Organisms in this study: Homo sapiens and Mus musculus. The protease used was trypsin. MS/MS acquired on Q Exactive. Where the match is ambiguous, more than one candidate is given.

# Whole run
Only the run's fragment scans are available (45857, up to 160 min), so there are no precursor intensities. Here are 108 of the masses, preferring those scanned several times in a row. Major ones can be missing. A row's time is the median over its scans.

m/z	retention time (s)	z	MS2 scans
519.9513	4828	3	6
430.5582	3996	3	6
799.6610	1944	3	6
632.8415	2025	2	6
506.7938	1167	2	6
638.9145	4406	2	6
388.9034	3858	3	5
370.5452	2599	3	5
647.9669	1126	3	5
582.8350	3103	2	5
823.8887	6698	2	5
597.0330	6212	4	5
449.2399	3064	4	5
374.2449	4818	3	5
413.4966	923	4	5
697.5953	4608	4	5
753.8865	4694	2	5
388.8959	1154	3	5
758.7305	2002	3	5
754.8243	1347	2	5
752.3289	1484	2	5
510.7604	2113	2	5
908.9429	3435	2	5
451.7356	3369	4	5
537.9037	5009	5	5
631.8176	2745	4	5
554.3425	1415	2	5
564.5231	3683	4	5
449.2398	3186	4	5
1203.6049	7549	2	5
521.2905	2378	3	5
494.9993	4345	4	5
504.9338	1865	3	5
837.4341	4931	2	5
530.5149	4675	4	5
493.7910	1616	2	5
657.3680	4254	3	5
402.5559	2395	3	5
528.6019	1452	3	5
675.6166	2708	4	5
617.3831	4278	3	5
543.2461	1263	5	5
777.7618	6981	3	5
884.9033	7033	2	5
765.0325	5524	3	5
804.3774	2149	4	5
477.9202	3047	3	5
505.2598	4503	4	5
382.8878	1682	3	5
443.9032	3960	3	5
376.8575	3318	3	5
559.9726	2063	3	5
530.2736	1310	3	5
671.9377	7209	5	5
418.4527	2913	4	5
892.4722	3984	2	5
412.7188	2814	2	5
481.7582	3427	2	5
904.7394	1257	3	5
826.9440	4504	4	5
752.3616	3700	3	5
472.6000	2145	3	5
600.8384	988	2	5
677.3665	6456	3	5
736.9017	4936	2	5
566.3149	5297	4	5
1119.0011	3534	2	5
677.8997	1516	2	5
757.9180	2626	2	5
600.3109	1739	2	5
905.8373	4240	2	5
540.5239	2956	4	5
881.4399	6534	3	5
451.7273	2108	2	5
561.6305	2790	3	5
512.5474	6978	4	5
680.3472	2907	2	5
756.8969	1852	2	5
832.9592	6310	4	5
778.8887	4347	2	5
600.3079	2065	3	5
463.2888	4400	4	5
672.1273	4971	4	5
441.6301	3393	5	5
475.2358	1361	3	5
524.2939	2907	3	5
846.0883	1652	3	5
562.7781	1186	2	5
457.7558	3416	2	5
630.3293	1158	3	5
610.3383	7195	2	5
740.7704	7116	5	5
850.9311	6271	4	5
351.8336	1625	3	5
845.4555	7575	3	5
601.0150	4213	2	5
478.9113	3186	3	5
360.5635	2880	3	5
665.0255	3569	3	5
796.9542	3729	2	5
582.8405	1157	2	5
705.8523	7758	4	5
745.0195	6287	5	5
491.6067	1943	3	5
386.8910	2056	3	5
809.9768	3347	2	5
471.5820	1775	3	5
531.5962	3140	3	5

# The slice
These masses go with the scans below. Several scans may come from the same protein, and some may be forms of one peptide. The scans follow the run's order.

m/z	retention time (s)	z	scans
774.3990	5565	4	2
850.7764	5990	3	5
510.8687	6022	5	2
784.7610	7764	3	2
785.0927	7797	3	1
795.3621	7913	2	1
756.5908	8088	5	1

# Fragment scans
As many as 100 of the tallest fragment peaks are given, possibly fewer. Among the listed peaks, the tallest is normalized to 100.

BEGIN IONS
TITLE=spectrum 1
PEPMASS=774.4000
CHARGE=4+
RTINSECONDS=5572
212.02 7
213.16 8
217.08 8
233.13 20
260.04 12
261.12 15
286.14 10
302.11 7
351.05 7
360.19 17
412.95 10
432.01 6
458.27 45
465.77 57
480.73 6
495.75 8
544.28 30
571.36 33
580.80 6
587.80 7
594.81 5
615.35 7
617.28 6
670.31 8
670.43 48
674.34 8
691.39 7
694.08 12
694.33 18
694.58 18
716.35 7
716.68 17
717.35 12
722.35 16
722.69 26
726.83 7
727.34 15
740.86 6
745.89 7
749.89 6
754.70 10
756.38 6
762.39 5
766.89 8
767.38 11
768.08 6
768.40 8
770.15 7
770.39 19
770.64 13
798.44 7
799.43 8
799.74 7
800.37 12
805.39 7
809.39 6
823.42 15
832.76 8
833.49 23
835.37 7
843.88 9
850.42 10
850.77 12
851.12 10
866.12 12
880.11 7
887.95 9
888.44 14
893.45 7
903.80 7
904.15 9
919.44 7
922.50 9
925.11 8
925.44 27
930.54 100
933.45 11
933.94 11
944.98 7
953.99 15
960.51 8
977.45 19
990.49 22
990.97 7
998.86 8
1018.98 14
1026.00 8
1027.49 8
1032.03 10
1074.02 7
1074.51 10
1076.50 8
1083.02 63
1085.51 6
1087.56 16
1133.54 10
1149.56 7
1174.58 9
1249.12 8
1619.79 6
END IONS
Annotation:
* 458.27 = y4
* 571.36 = y5 +L
* 670.43 = y6 +V
* 833.49 = y7 +Y
* 930.54 = y8 +P
* 465.77 = y8++
* 615.35 = y11++ +NGK
* 953.99 = y17++
* 1032.03 = y19++ +GV
* 217.08 = b2 +DT
* 674.34 = b6
* 805.39 = b7 +M
* 919.44 = b8 +N
* 594.81 = b11++ +LGV
* 933.45 = b17++
* 1018.98 = b19++ +NG
* 1083.02 = b20++ +K
* 722.35 = b20+++
* 754.70 = b21+++ +P
* 799.43 = y14-H2O++
* 944.98 = y17-H2O++
* 1074.02 = b20-H2O++
* 1074.51 = b20-NH3++
* 770.15 = parent-NH3++++
* 360.19 = internal PYV
* 722.69 = b20+++ isotope
Suggested sequence: DTNSKKMNLGVGAYRDDNGKPYVLPSVR
Assignment confidence: 90%

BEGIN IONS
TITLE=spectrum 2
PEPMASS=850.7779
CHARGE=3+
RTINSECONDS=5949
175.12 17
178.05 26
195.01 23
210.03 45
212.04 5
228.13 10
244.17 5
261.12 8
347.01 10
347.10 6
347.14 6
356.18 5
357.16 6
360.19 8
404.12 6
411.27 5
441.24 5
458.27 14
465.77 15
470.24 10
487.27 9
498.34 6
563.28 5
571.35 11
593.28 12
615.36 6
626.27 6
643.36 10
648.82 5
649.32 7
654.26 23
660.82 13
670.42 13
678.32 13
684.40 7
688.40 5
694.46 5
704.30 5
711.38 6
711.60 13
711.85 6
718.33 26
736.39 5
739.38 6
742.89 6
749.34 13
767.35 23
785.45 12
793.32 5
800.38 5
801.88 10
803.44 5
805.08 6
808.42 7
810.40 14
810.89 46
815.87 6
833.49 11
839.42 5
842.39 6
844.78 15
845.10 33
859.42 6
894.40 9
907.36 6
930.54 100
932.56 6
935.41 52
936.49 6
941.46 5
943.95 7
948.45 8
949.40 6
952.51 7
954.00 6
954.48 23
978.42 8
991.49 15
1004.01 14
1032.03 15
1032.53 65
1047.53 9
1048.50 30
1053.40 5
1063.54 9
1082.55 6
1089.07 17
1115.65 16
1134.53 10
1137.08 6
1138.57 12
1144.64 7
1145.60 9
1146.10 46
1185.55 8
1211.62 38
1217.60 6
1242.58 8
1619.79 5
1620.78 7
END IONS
Compared with scan 1, this peptide measures about 544.26 Da lighter. Shared peaks include scan 1's y4, y5, y6, y7, y8 and y8++. Moved by the same mass, divided by the ion's charge: scan 1's b20++ to 810.89 (b15++ here).
Annotation:
* 175.12 = y1 +R
* 458.27 = y4 +PSV
* 571.35 = y5 +L
* 670.42 = y6 +V
* 833.49 = y7 +Y
* 930.54 = y8 +P
* 465.77 = y8++
* 1115.65 = y10 +GK
* 954.48 = y17++
* 1004.01 = y18++ +V
* 1032.53 = y19++ +G
* 1089.07 = y20++ +L
* 1146.10 = y21++ +N
* 1211.62 = y22++ +M
* 487.27 = b4
* 643.36 = b6 +GV
* 660.82 = b12++
* 718.33 = b13++ +N[Deamidated]
* 1620.78 = b15 +GK
* 810.89 = b15++
* 859.42 = b16++ +P
* 441.24 = y4-NH3
* 1137.08 = y21-H2O++
* 356.18 = b3-H2O
* 357.16 = b3-NH3
* 470.24 = b4-NH3
* 801.88 = b15-H2O++
* 844.78 = parent-H2O+++
* 845.10 = parent-NH3+++
* 228.13 = internal NL
* 261.12 = internal PY
* 360.19 = internal PYV
Suggested sequence: KMNLGVGAYRDDN[Deamidated]GKPYVLPSVR
Assignment confidence: 90%

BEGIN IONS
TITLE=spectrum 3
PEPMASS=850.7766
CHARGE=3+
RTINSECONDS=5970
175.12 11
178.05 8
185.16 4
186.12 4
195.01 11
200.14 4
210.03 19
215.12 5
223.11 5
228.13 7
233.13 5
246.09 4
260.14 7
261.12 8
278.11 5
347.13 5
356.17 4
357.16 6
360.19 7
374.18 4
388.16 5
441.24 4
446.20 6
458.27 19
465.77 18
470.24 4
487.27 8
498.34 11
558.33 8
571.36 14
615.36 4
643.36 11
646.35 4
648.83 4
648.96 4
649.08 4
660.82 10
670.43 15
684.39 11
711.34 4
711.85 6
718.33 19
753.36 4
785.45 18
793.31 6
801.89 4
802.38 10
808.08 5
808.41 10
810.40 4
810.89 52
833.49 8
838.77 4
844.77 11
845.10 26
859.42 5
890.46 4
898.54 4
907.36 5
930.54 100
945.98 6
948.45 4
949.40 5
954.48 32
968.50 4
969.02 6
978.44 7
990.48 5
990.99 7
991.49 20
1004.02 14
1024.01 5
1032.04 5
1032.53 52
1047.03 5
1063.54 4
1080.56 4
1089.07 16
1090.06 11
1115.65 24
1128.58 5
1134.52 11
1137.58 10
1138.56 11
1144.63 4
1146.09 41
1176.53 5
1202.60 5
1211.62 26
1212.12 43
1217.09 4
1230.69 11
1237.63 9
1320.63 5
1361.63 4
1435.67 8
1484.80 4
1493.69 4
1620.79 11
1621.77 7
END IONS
Same precursor as scan 2 and at about the same time. Recurring here: that scan's y8++, y10, y17++, y18++, y19++, y20++, y21++ and y22++.
Annotation:
* 175.12 = y1 +R
* 458.27 = y4 +PSV
* 571.36 = y5 +L
* 670.43 = y6 +V
* 833.49 = y7 +Y
* 930.54 = y8 +P
* 465.77 = y8++
* 1115.65 = y10 +GK
* 558.33 = y10++
* 1230.69 = y11 +N[Deamidated]
* 890.46 = y15++
* 954.48 = y17++ +GA
* 1004.02 = y18++ +V
* 1032.53 = y19++ +G
* 1089.07 = y20++ +L
* 1146.09 = y21++ +N
* 1211.62 = y22++ +M
* 808.08 = y22+++
* 260.14 = b2 +KM
* 374.18 = b3 +N
* 487.27 = b4 +L
* 643.36 = b6 +GV
* 1320.63 = b12
* 660.82 = b12++
* 1435.67 = b13 +N[Deamidated]
* 718.33 = b13++
* 1620.79 = b15 +GK
* 810.89 = b15++
* 859.42 = b16++ +P
* 990.48 = b18++ +YV
* 1047.03 = b19++ +L
* 441.24 = y4-NH3
* 945.98 = y17-NH3++
* 1024.01 = y19-NH3++
* 1080.56 = y20-NH3++
* 1137.58 = y21-NH3++
* 1202.60 = y22-H2O++
* 356.17 = b3-H2O
* 357.16 = b3-NH3
* 470.24 = b4-NH3
* 801.89 = b15-H2O++
* 802.38 = b15-NH3++
* 615.36 = a6
* 844.77 = parent-H2O+++
* 845.10 = parent-NH3+++
* 186.12 = internal GK
* 200.14 = internal NL-CO
* 228.13 = internal NL
* 233.13 = internal PY-CO
* 246.09 = internal MN
* 261.12 = internal PY
* 360.19 = internal PYV
* 808.41 = y22+++ isotope
* 990.99 = b18++ isotope
* 1212.12 = y22++ isotope
Suggested sequence: KMNLGVGAYRDDN[Deamidated]GKPYVLPSVR
Assignment confidence: 99%

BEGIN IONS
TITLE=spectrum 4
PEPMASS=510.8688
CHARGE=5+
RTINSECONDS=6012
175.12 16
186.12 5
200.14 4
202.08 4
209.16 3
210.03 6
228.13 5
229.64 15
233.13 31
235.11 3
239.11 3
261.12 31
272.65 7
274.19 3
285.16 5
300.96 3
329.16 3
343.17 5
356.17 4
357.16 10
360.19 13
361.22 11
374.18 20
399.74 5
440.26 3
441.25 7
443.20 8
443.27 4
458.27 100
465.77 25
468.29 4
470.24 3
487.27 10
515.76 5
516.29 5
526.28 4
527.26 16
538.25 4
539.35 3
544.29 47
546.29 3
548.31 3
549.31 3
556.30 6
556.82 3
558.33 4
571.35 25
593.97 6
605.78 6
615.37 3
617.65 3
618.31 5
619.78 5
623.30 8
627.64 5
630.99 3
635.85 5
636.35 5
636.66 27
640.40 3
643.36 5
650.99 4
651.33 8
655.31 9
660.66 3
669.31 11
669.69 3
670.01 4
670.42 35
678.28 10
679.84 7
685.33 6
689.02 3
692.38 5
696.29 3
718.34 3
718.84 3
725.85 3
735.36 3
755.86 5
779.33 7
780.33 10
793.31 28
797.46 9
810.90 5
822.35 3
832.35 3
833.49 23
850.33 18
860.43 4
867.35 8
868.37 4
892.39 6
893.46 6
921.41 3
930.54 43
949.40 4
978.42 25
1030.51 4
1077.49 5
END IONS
Same neutral mass as scan 3, at another charge. Shared peaks include scan 3's y1, y4, y5, y6, y7, y8, y8++ and y10++.
Annotation:
* 175.12 = y1 +R
* 274.19 = y2 +V
* 361.22 = y3 +S
* 458.27 = y4 +P
* 229.64 = y4++
* 571.35 = y5 +L
* 670.42 = y6 +V
* 833.49 = y7 +Y
* 930.54 = y8 +P
* 465.77 = y8++
* 558.33 = y10++ +GK
* 593.97 = y15+++
* 617.65 = y16+++ +A
* 636.66 = y17+++ +G
* 374.18 = b3 +KMN
* 487.27 = b4 +L
* 544.29 = b5 +G
* 272.65 = b5++
* 643.36 = b6 +V
* 718.34 = b13++
* 810.90 = b15++ +GK
* 627.64 = b17+++ +PY
* 660.66 = b18+++ +V
* 440.26 = y4-H2O
* 441.25 = y4-NH3
* 356.17 = b3-H2O
* 357.16 = b3-NH3
* 470.24 = b4-NH3
* 526.28 = b5-H2O
* 527.26 = b5-NH3
* 516.29 = a5
* 615.37 = a6
* 186.12 = internal GK
* 200.14 = internal NL-CO
* 228.13 = internal NL
* 233.13 = internal PY-CO
* 235.11 = internal AY
* 261.12 = internal PY
* 285.16 = internal NLG
* 360.19 = internal PYV
* 718.84 = b13++ isotope
Suggested sequence: KMNLGVGAYRDDN[Deamidated]GKPYVLPSVR
Assignment confidence: 90%

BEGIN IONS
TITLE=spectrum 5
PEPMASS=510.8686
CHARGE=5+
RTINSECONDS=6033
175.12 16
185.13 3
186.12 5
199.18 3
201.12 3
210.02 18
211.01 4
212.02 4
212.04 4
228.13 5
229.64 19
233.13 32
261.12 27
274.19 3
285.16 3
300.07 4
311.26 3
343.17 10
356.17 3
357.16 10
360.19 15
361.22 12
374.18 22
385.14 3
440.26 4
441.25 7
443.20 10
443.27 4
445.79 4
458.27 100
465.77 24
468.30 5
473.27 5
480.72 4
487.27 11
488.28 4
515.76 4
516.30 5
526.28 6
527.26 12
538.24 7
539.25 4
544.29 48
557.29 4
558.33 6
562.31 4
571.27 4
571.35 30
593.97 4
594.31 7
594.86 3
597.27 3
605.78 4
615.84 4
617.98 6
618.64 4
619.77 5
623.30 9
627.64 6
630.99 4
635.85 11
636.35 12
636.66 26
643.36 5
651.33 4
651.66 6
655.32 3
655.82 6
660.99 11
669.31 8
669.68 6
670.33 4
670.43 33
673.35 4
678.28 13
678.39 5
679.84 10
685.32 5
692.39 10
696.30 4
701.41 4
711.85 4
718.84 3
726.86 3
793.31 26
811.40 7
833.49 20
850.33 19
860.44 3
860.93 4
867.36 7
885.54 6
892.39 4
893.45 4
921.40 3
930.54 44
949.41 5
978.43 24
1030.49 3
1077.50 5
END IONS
Same precursor as scan 4 and at about the same time. Recurring here: scan 4's y5, y6, y7, y8, y8++, y10++, y15+++ and y17+++.
Annotation:
* 175.12 = y1 +R
* 274.19 = y2 +V
* 361.22 = y3 +S
* 458.27 = y4 +P
* 229.64 = y4++
* 571.35 = y5 +L
* 670.43 = y6 +V
* 833.49 = y7 +Y
* 930.54 = y8 +P
* 465.77 = y8++
* 558.33 = y10++ +GK
* 615.84 = y11++ +N[Deamidated]
* 673.35 = y12++ +D
* 593.97 = y15+++ +YRD
* 636.66 = y17+++ +GA
* 669.68 = y18+++ +V
* 374.18 = b3 +KMN
* 487.27 = b4 +L
* 544.29 = b5 +G
* 643.36 = b6 +V
* 627.64 = b17+++
* 440.26 = y4-H2O
* 441.25 = y4-NH3
* 356.17 = b3-H2O
* 357.16 = b3-NH3
* 526.28 = b5-H2O
* 527.26 = b5-NH3
* 594.31 = b11-H2O++
* 186.12 = internal GK
* 228.13 = internal NL
* 233.13 = internal PY-CO
* 261.12 = internal PY
* 285.16 = internal NLG
* 360.19 = internal PYV
* 473.27 = internal PYVL
Suggested sequence: KMNLGVGAYRDDN[Deamidated]GKPYVLPSVR
Assignment confidence: 98%

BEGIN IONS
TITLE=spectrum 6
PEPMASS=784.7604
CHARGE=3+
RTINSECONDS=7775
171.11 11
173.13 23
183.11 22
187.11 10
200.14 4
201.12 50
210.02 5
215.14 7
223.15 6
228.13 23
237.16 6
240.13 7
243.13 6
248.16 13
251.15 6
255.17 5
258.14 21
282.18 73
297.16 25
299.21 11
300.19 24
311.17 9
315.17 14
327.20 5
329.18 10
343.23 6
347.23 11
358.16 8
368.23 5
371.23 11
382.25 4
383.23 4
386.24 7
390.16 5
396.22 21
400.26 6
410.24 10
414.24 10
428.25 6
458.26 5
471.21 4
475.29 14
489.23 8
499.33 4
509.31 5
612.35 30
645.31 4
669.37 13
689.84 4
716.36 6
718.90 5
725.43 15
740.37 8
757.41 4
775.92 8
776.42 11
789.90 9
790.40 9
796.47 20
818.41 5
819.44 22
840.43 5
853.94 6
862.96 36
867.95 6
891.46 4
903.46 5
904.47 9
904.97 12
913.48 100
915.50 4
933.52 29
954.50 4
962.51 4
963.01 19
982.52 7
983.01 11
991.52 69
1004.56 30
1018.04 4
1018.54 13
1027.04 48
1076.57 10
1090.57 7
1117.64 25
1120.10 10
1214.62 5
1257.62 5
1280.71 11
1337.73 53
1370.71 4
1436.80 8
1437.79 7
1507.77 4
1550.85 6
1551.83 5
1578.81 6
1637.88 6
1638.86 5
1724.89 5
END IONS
Annotation:
* 248.16 = y2 +TK
* 347.23 = y3 +V
* 475.29 = y4 +Q
* 612.35 = y5 +H
* 725.43 = y6 +I
* 796.47 = y7 +A
* 933.52 = y8 +H
* 1004.56 = y9 +A
* 1117.64 = y10 +L
* 1280.71 = y11 +Y
* 1337.73 = y12 +G
* 669.37 = y12++
* 1436.80 = y13 +V
* 718.90 = y13++
* 1550.85 = y14 +N
* 775.92 = y14++
* 1637.88 = y15 +S
* 819.44 = y15++
* 862.96 = y16++ +S
* 913.48 = y17++ +T
* 963.01 = y18++ +V
* 991.52 = y19++ +G
* 1027.04 = y20++ +A
* 1076.57 = y21++ +V
* 1120.10 = y22++ +S
* 201.12 = b2 +IS
* 300.19 = b3 +V
* 371.23 = b4 +A
* 428.25 = b5 +G
* 458.26 = y4-NH3
* 853.94 = y16-H2O++
* 904.47 = y17-H2O++
* 904.97 = y17-NH3++
* 954.50 = y18-NH3++
* 982.52 = y19-H2O++
* 983.01 = y19-NH3++
* 1018.04 = y20-H2O++
* 1018.54 = y20-NH3++
* 183.11 = b2-H2O
* 282.18 = b3-H2O
* 410.24 = b5-H2O
* 509.31 = b6-H2O
* 173.13 = a2
* 343.23 = a4
* 400.26 = a5
* 171.11 = internal VA
* 187.11 = internal SV
* 200.14 = internal QV-CO
* 223.15 = internal IH-CO
* 228.13 = internal QV
* 240.13 = internal SVA-H2O
* 251.15 = internal IH
* 258.14 = internal SVA
* 311.17 = internal QVT-H2O
* 315.17 = internal SVAG
* 327.20 = internal VAGV
* 329.18 = internal QVT
* 390.16 = internal TSSN
* 776.42 = y14++ isotope
Suggested sequence: ISVAGVTSSNVGYLAHAIHQVTK
Assignment confidence: 99%

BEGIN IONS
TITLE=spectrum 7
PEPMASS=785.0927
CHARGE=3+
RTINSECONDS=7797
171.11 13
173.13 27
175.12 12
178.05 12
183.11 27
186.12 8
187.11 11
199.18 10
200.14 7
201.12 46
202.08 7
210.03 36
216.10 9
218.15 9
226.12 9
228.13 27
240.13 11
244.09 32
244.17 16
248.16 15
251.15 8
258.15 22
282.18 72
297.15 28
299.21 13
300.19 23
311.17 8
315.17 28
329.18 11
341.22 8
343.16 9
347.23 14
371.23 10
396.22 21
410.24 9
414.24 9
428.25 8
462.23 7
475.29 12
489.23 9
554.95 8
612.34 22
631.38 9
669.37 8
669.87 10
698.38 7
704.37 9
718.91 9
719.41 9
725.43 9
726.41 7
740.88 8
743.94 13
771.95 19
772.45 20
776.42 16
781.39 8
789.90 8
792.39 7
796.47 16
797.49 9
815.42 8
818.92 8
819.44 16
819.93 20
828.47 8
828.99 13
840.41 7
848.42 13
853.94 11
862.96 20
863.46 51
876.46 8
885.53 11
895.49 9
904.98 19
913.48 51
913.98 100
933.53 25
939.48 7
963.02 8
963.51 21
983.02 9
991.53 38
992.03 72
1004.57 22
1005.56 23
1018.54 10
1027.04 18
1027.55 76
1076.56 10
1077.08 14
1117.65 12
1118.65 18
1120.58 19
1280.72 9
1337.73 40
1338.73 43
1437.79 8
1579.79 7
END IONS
Relative to scan 6, this peptide measures about 1.00 Da heavier. The peaks in common include that scan's y7, y8, y9, y10, y11, y12, y12++ and y13++. Moved by the same mass, divided by the ion's charge: that scan's y14++ to 776.42, y15++ to 819.93, y16++ to 863.46, y17++ to 913.98, y18++ to 963.51.
Annotation:
* 248.16 = y2 +TK
* 347.23 = y3 +V
* 475.29 = y4 +Q
* 612.34 = y5 +H
* 725.43 = y6 +I
* 796.47 = y7 +A
* 933.53 = y8 +H
* 1004.57 = y9 +A
* 1117.65 = y10 +L
* 1280.72 = y11 +Y
* 1337.73 = y12 +G
* 669.37 = y12++
* 718.91 = y13++ +V
* 776.42 = y14++ +N[Deamidated]
* 819.93 = y15++ +S
* 863.46 = y16++ +S
* 913.98 = y17++ +T
* 963.51 = y18++ +V
* 992.03 = y19++ +G
* 1027.55 = y20++ +A
* 1077.08 = y21++ +V
* 1120.58 = y22++ +S
* 201.12 = b2 +IS
* 300.19 = b3 +V
* 371.23 = b4 +A
* 428.25 = b5 +G
* 904.98 = y17-H2O++
* 983.02 = y19-H2O++
* 1018.54 = y20-H2O++
* 183.11 = b2-H2O
* 282.18 = b3-H2O
* 410.24 = b5-H2O
* 862.96 = b18-NH3++
* 173.13 = a2
* 171.11 = internal VA
* 187.11 = internal SV
* 200.14 = internal QV-CO
* 228.13 = internal QV
* 240.13 = internal SVA-H2O
* 251.15 = internal IH
* 258.15 = internal SVA
* 311.17 = internal QVT-H2O
* 315.17 = internal SVAG
* 329.18 = internal QVT
* 669.87 = y12++ isotope
* 719.41 = y13++ isotope
* 1338.73 = y12 isotope
Suggested sequence: ISVAGVTSSN[Deamidated]VGYLAHAIHQVTK
Assignment confidence: 80%
Could also be: ISVAGVTSSNVGYLAHAIHQVTK selected as M+1, 10%

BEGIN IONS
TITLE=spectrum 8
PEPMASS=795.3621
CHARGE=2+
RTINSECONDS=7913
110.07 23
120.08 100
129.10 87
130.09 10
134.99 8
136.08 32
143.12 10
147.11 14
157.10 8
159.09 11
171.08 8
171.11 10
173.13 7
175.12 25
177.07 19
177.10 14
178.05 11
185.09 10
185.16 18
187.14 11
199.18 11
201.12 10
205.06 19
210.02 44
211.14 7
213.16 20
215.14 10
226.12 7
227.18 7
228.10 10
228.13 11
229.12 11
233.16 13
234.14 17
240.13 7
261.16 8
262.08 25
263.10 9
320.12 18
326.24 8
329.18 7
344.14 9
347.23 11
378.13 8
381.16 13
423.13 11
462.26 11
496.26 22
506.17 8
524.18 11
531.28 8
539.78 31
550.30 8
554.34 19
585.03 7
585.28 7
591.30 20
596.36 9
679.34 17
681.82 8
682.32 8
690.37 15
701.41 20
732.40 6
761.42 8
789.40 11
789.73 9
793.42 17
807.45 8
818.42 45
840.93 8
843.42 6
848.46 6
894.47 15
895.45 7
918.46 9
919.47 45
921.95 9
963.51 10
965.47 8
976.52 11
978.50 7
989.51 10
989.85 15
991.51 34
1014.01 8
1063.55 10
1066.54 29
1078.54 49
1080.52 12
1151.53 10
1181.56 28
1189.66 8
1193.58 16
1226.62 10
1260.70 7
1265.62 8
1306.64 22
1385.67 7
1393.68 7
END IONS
Annotation:
* 147.11 = y1 +K
* 234.14 = y2 +S
* 347.23 = y3 +I
* 462.26 = y4 +D
* 591.30 = y5 +E
* 690.37 = y6 +V
* 761.42 = y7 +A
* 818.42 = y8 +G
* 919.47 = y9 +T
* 1066.54 = y10 +F
* 1181.56 = y11 +D
* 1385.67 = y13 +GF
* 205.06 = b2 +TC
* 262.08 = b3 +G
* 524.18 = b5 +FD
* 129.10 = y1-H2O
* 130.09 = y1-NH3
* 506.17 = b5-H2O
* 177.07 = a2
* 228.13 = internal GAV
* 320.12 = internal GFD
* 329.18 = internal TGAV
* 344.14 = internal VED
* 423.13 = internal CGFD
* 120.08 = F immonium
Suggested sequence: TCGFDFTGAVEDISK
Assignment confidence: 99%

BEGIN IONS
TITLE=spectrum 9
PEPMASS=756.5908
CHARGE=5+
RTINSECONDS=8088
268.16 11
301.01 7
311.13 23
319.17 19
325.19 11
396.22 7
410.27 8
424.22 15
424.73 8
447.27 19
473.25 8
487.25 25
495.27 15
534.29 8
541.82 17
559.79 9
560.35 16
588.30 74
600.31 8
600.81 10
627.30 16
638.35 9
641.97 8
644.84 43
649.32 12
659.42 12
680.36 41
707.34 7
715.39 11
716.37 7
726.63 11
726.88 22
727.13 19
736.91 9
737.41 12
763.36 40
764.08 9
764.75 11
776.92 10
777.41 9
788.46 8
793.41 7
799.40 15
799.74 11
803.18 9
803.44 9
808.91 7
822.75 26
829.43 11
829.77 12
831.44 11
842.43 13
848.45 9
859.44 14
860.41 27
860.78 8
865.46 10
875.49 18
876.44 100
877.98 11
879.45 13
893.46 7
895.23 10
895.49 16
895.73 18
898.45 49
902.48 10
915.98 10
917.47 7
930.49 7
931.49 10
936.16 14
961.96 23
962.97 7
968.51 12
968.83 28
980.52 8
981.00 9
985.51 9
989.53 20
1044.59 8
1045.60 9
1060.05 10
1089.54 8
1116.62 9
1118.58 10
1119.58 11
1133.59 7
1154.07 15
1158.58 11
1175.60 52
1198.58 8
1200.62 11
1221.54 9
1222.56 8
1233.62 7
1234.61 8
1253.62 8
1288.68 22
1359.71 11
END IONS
Annotation:
* 319.17 = y3 +SGR
* 447.27 = y4 +K
* 560.35 = y5 +L
* 659.42 = y6 +V
* 788.46 = y7 +E
* 875.49 = y8 +S
* 989.53 = y9 +N
* 495.27 = y9++
* 1118.58 = y10 +E
* 559.79 = y10++
* 1175.60 = y11 +G
* 588.30 = y11++
* 1288.68 = y12 +L
* 644.84 = y12++
* 1359.71 = y13 +A
* 680.36 = y13++
* 736.91 = y14++ +L
* 915.98 = y18++
* 1060.05 = y20++ +C[Carbamidomethyl]K
* 1233.62 = y23++ +AEF
* 822.75 = y23+++
* 879.45 = y25+++ +GL
* 898.45 = y26+++ +G
* 936.16 = y27+++ +I
* 968.51 = y28+++ +P
* 763.36 = b6
* 876.44 = b7 +L
* 487.25 = b8++ +P
* 1200.62 = b11 +IGG
* 600.81 = b11++
* 1089.54 = b20++
* 1154.07 = b21++ +E
* 1158.58 = y11-NH3
* 848.45 = a7
* 268.16 = internal PIG
* 325.19 = internal PIGG
* 534.29 = internal KEYL
* 737.41 = y14++ isotope
* 968.83 = y28+++ isotope
* 1119.58 = y10 isotope
Suggested sequence: NLDKEYLPIGGLAEFC[Carbamidomethyl]KASAELALGENSEVLKSGR
Assignment confidence: 99%

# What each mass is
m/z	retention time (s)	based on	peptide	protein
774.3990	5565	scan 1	DTNSKKMNLGVGAYRDDNGKPYVLPSVR	GOT2
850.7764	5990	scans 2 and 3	KMNLGVGAYRDDN[Deamidated]GKPYVLPSVR	GOT2
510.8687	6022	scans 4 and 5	KMNLGVGAYRDDN[Deamidated]GKPYVLPSVR	GOT2
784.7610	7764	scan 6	ISVAGVTSSNVGYLAHAIHQVTK	GOT2
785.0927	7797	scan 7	ISVAGVTSSN[Deamidated]VGYLAHAIHQVTK (uncertain)	GOT2
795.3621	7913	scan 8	TCGFDFTGAVEDISK	GOT2
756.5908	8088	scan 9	NLDKEYLPIGGLAEFC[Carbamidomethyl]KASAELALGENSEVLKSGR	GOT2

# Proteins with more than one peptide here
- Scans 1, 2, 3, 4, 5, 6, 7, 8 and 9: 5 peptides of Aspartate aminotransferase, mitochondrial (GOT2, P00505). These scans cover residues 54-81, 91-125, 186-200 and 408-430 of its 430 residues.